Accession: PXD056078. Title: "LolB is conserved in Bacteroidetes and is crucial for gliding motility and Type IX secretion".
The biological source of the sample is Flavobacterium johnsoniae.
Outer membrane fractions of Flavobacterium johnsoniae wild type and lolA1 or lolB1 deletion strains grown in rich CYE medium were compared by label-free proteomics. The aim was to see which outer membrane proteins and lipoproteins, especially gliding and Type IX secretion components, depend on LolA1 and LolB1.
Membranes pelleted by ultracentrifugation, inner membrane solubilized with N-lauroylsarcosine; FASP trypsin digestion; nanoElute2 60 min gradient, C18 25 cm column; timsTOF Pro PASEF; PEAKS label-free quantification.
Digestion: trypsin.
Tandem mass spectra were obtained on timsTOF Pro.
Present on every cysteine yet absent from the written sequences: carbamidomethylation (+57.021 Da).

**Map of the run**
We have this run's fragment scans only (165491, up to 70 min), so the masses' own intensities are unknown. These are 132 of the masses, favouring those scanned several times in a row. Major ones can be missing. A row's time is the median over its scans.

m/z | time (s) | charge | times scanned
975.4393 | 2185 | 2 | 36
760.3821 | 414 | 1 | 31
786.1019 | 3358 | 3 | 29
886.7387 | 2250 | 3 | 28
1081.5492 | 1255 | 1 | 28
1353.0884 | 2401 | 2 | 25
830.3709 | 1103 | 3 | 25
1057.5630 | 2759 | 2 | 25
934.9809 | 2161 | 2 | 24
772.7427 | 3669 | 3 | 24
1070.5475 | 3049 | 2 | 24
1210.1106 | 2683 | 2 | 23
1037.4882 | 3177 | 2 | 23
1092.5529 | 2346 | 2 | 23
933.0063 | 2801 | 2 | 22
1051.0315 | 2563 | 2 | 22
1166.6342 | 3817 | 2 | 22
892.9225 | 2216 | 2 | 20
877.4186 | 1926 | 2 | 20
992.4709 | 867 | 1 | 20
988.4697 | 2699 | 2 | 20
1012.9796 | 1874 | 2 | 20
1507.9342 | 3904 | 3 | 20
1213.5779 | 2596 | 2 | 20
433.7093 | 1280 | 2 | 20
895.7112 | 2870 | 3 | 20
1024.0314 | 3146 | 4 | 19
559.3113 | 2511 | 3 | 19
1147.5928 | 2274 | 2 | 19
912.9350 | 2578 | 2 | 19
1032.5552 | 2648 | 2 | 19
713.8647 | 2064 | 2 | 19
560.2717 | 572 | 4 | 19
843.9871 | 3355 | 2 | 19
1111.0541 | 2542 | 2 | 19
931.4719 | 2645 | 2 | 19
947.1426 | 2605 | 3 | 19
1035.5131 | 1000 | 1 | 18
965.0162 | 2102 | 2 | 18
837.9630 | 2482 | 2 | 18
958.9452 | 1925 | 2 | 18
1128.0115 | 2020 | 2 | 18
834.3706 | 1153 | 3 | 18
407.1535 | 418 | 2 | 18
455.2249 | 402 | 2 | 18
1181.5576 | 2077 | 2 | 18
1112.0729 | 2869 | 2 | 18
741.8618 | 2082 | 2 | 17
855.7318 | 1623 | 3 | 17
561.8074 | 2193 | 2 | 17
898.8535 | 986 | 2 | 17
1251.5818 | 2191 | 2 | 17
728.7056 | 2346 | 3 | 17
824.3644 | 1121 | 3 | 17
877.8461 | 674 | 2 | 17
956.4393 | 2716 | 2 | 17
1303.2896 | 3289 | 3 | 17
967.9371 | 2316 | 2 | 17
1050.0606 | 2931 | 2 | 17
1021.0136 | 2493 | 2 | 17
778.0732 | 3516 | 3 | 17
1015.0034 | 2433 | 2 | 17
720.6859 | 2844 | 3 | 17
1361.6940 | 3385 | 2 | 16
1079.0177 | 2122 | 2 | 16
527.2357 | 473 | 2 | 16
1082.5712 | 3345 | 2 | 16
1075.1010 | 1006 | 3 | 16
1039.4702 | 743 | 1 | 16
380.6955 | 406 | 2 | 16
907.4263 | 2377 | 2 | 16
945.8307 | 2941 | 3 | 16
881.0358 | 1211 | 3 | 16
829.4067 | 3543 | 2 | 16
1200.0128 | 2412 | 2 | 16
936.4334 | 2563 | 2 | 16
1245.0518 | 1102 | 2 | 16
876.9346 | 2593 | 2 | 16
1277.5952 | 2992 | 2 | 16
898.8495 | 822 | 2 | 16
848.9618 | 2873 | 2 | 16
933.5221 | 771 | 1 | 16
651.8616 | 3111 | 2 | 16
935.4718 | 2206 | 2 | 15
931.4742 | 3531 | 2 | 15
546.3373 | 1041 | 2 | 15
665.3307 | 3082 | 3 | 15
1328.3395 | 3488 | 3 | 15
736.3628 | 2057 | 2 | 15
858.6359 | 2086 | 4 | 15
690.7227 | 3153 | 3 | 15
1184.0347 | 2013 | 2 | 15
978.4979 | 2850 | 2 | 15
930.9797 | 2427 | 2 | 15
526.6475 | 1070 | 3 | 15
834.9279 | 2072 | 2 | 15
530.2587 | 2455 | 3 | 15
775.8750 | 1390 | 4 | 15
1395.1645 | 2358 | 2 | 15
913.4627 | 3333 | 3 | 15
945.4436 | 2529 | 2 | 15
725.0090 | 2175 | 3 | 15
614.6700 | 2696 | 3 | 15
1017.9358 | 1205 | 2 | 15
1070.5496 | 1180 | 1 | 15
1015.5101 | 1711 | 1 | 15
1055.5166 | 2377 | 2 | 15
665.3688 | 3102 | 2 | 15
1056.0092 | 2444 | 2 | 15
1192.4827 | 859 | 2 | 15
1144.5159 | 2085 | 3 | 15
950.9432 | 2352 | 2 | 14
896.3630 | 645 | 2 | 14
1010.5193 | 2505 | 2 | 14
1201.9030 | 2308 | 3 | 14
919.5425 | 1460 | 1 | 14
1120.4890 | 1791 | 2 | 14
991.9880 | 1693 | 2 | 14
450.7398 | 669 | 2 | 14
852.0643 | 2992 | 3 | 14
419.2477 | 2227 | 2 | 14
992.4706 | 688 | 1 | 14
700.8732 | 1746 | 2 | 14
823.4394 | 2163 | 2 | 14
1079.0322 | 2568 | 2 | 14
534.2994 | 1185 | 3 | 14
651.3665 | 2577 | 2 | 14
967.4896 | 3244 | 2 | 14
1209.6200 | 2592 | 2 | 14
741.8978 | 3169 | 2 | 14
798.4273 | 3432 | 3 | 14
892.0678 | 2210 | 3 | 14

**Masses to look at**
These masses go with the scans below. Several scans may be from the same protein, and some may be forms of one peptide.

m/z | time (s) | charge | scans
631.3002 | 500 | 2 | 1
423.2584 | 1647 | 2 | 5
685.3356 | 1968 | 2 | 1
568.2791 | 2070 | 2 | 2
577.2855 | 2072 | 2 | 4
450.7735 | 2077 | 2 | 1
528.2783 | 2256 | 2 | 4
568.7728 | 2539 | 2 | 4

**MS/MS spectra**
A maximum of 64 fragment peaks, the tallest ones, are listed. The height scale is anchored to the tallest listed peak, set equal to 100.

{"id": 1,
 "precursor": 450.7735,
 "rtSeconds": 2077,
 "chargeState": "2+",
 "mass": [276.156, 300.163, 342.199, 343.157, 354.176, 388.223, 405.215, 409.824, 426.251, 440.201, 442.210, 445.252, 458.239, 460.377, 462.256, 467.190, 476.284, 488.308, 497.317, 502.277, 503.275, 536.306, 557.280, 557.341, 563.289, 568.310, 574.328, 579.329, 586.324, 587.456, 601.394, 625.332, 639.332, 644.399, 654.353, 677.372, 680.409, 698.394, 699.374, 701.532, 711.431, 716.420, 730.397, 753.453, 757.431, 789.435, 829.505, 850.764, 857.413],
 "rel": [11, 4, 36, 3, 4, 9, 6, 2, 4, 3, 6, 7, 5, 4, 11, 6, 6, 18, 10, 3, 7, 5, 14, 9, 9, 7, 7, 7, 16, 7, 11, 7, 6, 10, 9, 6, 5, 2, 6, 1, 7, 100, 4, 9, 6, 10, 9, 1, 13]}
Candidate: AIDLLVEK
Confidence in the match: 99%
Other candidates: n/a
Protein: RagB/SusD domain protein (Fjoh_4950, A5FA21)
Matched peaks: 276.156 (y2); 488.308 (y4); 601.394 (y5); 716.420 (y6); 829.505 (y7)

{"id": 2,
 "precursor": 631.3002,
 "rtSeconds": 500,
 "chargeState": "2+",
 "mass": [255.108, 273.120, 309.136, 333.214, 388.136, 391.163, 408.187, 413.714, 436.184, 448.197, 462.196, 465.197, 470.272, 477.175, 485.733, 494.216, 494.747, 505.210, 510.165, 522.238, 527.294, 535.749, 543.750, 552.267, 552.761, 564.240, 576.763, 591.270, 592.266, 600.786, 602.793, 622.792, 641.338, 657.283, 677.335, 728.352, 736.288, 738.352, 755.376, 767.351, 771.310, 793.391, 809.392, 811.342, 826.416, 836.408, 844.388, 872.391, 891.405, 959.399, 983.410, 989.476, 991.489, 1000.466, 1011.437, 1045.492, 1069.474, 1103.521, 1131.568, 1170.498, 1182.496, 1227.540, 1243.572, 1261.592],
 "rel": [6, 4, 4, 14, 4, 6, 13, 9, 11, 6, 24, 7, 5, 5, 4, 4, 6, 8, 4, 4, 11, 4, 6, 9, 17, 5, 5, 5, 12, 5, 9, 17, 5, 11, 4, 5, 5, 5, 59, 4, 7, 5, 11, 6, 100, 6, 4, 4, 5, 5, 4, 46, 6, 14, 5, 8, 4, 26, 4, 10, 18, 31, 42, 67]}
Candidate: GTNYANNGHVSK
Confidence in the match: 99%
Other candidates: n/a
Protein: RagB/SusD domain protein (Fjoh_4950, A5FA21)
Matched peaks: 255.108 (b3-H2O); 273.120 (b3); 333.214 (y3); 408.187 (a4); 413.714 (y8++); 436.184 (b4); 465.197 (b9++); 470.272 (y4); 527.294 (y5); 543.750 (y10-NH3++); 552.267 (y10++); 602.793 (y11++); 622.792 (p-NH3++); 641.338 (y6); 738.352 (y7-NH3); 755.376 (y7); 809.392 (y8-NH3); 826.416 (y8); 989.476 (y9); 1011.437 (b10-NH3); 1103.521 (y10); 1261.592 (p)

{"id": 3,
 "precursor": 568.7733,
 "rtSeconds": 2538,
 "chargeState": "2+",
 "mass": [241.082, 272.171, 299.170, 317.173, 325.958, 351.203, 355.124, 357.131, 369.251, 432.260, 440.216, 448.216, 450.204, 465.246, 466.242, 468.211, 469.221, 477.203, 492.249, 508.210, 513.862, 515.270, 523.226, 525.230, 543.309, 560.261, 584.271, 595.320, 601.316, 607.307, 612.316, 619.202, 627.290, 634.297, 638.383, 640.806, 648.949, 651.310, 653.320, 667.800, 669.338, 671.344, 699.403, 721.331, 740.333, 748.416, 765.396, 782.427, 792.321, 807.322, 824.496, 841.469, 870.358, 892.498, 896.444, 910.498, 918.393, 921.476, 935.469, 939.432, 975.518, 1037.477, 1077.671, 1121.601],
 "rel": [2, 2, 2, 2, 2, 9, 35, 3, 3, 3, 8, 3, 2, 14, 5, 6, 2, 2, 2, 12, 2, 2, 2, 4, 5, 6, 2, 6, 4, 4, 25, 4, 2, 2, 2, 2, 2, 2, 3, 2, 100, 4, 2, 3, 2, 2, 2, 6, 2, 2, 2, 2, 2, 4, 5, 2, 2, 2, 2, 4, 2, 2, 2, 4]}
Candidate: [-17.0265]-QENLGFNFGK
Confidence in the match: 99%
Other candidates: n/a
Protein: Outer membrane protein beta-barrel domain-containing protein (Fjoh_0417, A5FMW9)
Matched peaks: 241.082 (b2); 351.203 (y3); 355.124 (b3); 440.216 (y8-NH3++); 448.216 (y4-NH3); 450.204 (b4-H2O); 465.246 (y4); 468.211 (b4); 508.210 (b5-NH3); 525.230 (b5); 560.261 (p-NH3++); 612.316 (y5); 669.338 (y6); 765.396 (y7-NH3); 782.427 (y7)

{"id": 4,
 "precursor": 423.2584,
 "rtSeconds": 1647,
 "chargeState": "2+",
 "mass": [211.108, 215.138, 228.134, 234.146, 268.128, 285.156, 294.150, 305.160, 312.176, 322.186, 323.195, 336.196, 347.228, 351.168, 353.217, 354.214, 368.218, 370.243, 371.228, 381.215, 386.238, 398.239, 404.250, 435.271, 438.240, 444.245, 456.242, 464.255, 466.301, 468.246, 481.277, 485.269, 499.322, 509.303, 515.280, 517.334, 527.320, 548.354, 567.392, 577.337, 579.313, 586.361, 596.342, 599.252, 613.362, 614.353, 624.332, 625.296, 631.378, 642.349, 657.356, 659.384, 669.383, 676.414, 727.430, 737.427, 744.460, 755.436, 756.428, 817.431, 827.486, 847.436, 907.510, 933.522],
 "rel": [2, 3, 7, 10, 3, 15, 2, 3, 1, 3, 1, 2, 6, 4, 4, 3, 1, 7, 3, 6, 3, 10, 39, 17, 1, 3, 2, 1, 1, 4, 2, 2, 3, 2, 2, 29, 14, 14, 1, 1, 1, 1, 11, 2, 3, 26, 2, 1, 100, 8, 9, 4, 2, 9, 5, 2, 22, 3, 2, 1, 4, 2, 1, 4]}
Candidate: TLNIGISK
Confidence in the match: 99%
Other candidates: n/a
Protein: Outer membrane protein beta-barrel domain-containing protein (Fjoh_0417, A5FMW9)
Matched peaks: 215.138 (b2); 228.134 (internal LN); 234.146 (y2); 285.156 (internal NIG); 347.228 (y3); 371.228 (internal IGIS); 386.238 (y4-H2O); 398.239 (internal LNIG); 404.250 (y4); 481.277 (b5-H2O); 499.322 (y5-H2O); 517.334 (y5); 613.362 (y6-H2O); 614.353 (y6-NH3); 631.378 (y6); 727.430 (y7-NH3); 744.460 (y7)

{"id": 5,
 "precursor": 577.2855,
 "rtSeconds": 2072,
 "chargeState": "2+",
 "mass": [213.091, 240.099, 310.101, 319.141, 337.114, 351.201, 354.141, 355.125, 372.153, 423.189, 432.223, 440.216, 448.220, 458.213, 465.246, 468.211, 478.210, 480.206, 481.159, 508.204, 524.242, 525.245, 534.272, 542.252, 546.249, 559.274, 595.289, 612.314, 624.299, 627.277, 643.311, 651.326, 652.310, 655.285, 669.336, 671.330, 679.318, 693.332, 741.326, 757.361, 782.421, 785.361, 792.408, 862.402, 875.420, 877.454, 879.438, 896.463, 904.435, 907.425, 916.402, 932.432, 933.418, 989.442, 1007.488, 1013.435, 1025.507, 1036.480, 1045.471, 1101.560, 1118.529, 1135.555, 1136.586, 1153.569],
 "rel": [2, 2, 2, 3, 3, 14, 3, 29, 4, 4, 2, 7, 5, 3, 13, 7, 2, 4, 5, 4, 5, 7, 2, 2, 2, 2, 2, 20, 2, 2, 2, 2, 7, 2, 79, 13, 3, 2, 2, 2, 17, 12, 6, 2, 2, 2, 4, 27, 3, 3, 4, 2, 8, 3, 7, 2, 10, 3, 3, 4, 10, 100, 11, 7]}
Relative to scan 3, this peptide measures about 17.02 Da heavier. Shared peaks include scan 3's y3, y4, y5, y6 and y7. Shifted by that mass: that scan's b3 to 372.153, b5 to 542.252.
Candidate: QENLGFNFGK
Confidence in the match: 99%
Other candidates: n/a
Protein: Outer membrane protein beta-barrel domain-containing protein (Fjoh_0417, A5FMW9)
Matched peaks: 240.099 (b2-H2O); 319.141 (internal GFN); 351.201 (y3); 354.141 (b3-H2O); 355.125 (b3-NH3); 372.153 (b3); 432.223 (internal NLGF); 448.220 (y4-NH3); 465.246 (y4); 468.211 (b4-NH3); 524.242 (b5-H2O); 542.252 (b5); 595.289 (y5-NH3); 612.314 (y5); 652.310 (y6-NH3); 669.336 (y6); 782.421 (y7); 785.361 (b7-H2O); 879.438 (y8-NH3); 896.463 (y8); 932.432 (b8-H2O); 933.418 (b8-NH3); 989.442 (b9-H2O); 1007.488 (y9-H2O); 1025.507 (y9); 1153.569 (p)

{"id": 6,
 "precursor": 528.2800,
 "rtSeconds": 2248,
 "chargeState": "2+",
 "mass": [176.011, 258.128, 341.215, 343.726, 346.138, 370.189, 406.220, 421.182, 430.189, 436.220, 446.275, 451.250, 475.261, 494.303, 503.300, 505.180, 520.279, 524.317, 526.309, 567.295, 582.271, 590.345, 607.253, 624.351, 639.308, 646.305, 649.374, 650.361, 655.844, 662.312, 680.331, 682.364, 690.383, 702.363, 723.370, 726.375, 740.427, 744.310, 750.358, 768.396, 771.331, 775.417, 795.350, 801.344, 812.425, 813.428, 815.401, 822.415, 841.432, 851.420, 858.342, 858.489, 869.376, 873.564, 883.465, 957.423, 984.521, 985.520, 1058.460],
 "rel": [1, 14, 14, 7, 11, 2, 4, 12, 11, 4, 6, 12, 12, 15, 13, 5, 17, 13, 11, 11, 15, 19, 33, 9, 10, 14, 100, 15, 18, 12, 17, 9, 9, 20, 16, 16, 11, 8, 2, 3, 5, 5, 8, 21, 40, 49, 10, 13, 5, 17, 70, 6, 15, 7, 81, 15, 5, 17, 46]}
Candidate: ATAYFDLVR
Confidence in the match: 95%
Other candidates: n/a
Protein: RagB/SusD domain protein (Fjoh_4950, A5FA21)
Matched peaks: 649.374 (y5); 812.425 (y6); 883.465 (y7); 984.521 (y8)

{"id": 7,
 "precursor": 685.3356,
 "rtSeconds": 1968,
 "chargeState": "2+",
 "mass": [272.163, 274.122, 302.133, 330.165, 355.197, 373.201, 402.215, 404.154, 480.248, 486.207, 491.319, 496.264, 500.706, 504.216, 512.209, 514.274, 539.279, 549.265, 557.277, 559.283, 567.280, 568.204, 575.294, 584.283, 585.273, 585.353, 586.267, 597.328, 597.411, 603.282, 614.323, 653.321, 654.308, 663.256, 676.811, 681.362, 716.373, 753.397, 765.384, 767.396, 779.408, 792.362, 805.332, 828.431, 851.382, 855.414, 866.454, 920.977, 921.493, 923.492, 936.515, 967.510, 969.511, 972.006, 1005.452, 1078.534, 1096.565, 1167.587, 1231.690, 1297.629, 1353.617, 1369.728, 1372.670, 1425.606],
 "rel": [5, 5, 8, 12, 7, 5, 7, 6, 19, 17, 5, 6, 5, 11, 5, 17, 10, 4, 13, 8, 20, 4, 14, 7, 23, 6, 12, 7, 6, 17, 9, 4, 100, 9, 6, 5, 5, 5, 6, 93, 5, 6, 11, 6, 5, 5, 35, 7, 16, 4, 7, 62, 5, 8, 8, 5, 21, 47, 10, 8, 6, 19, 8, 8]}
Candidate: AMAETVISSGEFK
Confidence in the match: 99%
Other candidates: n/a
Protein: RagB/SusD domain protein (Fjoh_4950, A5FA21)
Matched peaks: 274.122 (b3); 302.133 (internal AET); 330.165 (internal ETV); 480.248 (y4); 486.207 (b5-H2O); 504.216 (b5); 549.265 (y5-H2O); 567.280 (y5); 575.294 (y11-H2O++); 585.273 (b6-H2O); 603.282 (b6); 654.308 (y6); 676.811 (p-NH3++); 716.373 (b7); 767.396 (y7); 866.454 (y8); 967.510 (y9); 1078.534 (y10-H2O); 1096.565 (y10); 1167.587 (y11)

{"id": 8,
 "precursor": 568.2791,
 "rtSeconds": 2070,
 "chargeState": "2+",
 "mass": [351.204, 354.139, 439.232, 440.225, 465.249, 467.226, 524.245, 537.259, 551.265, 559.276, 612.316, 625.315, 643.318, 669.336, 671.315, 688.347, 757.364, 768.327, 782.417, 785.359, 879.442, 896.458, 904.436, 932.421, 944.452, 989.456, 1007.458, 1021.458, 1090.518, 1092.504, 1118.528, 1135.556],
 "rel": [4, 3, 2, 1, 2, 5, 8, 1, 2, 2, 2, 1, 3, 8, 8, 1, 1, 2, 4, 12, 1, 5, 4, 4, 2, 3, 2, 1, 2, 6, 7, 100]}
Compared with scan 5, this peptide measures about 18.01 Da lighter. The peaks in common include scan 5's y3, y4, y5, y6, y7 and y8. Moved by the same mass: scan 5's b3 to 354.139, b5 to 524.245.
Candidate: QE[-18.0106]NLGFNFGK
Confidence in the match: 90%
Other candidates: n/a
Protein: Outer membrane protein beta-barrel domain-containing protein (Fjoh_0417, A5FMW9)
Matched peaks: 351.204 (y3); 354.139 (b3); 439.232 (a4); 440.225 (y8-NH3++); 465.249 (y4); 467.226 (b4); 524.245 (b5); 559.276 (p-H2O++); 612.316 (y5); 643.318 (a6); 669.336 (y6); 671.315 (b6); 757.364 (a7); 768.327 (b7-NH3); 782.417 (y7); 785.359 (b7); 879.442 (y8-NH3); 896.458 (y8); 904.436 (a8); 932.421 (b8); 989.456 (b9); 1135.556 (p)

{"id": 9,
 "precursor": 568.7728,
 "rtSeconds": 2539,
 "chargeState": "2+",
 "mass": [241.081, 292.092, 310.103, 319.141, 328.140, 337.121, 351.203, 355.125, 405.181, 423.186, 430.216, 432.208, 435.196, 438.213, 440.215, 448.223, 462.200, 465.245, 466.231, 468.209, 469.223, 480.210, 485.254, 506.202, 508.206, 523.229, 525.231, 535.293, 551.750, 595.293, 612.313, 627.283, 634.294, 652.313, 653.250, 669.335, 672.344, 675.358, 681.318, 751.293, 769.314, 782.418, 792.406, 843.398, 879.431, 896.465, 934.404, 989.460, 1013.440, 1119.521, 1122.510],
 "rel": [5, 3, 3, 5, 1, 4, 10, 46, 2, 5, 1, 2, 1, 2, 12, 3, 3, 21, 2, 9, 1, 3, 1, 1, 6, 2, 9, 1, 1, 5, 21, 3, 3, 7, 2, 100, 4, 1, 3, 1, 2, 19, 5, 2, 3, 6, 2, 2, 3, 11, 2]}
Same precursor as scan 3 and at about the same time. Shared peaks include that scan's b3, b4, b5, y3, y4, y5, y6 and y7.
Candidate: [-17.0265]-QENLGFNFGK
Confidence in the match: 99%
Other candidates: n/a
Protein: Outer membrane protein beta-barrel domain-containing protein (Fjoh_0417, A5FMW9)
Matched peaks: 241.081 (b2); 319.141 (internal GFN); 351.203 (y3); 355.125 (b3); 440.215 (a4); 448.223 (y4-NH3); 465.245 (y4); 468.209 (b4); 508.206 (b5-NH3); 525.231 (b5); 595.293 (y5-NH3); 612.313 (y5); 652.313 (y6-NH3); 669.335 (y6); 769.314 (b7-NH3); 782.418 (y7); 879.431 (y8-NH3); 896.465 (y8)

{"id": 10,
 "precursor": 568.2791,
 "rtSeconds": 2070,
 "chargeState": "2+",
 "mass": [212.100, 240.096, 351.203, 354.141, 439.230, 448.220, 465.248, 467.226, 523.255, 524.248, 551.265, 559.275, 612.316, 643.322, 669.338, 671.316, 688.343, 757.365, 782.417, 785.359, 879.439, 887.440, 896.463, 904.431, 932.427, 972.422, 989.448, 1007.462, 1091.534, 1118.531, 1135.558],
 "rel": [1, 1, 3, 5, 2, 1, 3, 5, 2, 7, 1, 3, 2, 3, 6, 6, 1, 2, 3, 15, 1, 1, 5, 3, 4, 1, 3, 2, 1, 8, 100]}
The same precursor as scan 8 and at about the same time. Shared peaks include scan 8's b8, b9, y3, y4, y5, y6, y7 and y8.
Candidate: QE[-18.0106]NLGFNFGK
Confidence in the match: 90%
Other candidates: n/a
Protein: Outer membrane protein beta-barrel domain-containing protein (Fjoh_0417, A5FMW9)
Matched peaks: 240.096 (b2); 351.203 (y3); 354.141 (b3); 439.230 (a4); 448.220 (y4-NH3); 465.248 (y4); 467.226 (b4); 524.248 (b5); 559.275 (p-H2O++); 612.316 (y5); 643.322 (a6); 669.338 (y6); 671.316 (b6); 757.365 (a7); 782.417 (y7); 785.359 (b7); 879.439 (y8-NH3); 896.463 (y8); 904.431 (a8); 932.427 (b8); 972.422 (b9-NH3); 989.448 (b9); 1135.558 (p)

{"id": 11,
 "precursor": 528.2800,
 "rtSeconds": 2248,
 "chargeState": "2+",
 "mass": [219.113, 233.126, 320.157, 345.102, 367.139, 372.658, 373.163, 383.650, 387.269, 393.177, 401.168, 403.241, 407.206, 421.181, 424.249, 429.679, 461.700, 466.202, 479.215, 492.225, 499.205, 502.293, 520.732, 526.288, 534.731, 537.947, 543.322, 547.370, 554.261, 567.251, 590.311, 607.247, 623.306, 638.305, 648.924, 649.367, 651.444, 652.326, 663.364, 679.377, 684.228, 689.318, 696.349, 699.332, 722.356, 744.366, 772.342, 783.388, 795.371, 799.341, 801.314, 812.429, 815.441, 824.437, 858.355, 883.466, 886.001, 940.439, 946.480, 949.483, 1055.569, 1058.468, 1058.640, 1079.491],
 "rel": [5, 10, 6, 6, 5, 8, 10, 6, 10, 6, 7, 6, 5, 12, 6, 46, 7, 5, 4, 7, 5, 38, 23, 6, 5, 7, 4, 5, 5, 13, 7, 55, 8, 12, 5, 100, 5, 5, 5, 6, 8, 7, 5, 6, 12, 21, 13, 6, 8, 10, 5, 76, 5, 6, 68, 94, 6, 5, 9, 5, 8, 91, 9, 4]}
The same precursor as scan 6 and at about the same time. Shared peaks include that scan's y5, y6 and y7.
Candidate: ATAYFDLVR
Confidence in the match: 99%
Other candidates: n/a
Protein: RagB/SusD domain protein (Fjoh_4950, A5FA21)
Matched peaks: 387.269 (y3); 502.293 (y4); 554.261 (b5); 649.367 (y5); 812.429 (y6); 883.466 (y7)

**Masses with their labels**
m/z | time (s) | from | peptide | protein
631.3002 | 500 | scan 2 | GTNYANNGHVSK | RagB/SusD domain protein (A5FA21)
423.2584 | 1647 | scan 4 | TLNIGISK | Outer membrane protein beta-barrel domain-containing protein (A5FMW9)
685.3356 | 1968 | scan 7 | AMAETVISSGEFK | RagB/SusD domain protein (A5FA21)
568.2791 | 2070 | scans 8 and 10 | QE[-18.0106]NLGFNFGK | Outer membrane protein beta-barrel domain-containing protein (A5FMW9)
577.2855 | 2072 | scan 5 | QENLGFNFGK | Outer membrane protein beta-barrel domain-containing protein (A5FMW9)
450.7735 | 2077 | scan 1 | AIDLLVEK | RagB/SusD domain protein (A5FA21)
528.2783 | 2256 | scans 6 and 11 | ATAYFDLVR | RagB/SusD domain protein (A5FA21)
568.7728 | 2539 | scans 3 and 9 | [-17.0265]-QENLGFNFGK | Outer membrane protein beta-barrel domain-containing protein (A5FMW9)

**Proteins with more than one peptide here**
- Scans 1, 2, 6, 7 and 11: 4 peptides of RagB/SusD domain protein (Fjoh_4950, A5FA21). These scans cover residues 148-156, 195-202, 205-216 and 238-250 of its 532 residues.
- Scans 3, 4, 5, 8, 9 and 10: 2 peptides of Outer membrane protein beta-barrel domain-containing protein (Fjoh_0417, A5FMW9). These scans cover residues 155-172 of its 176 residues.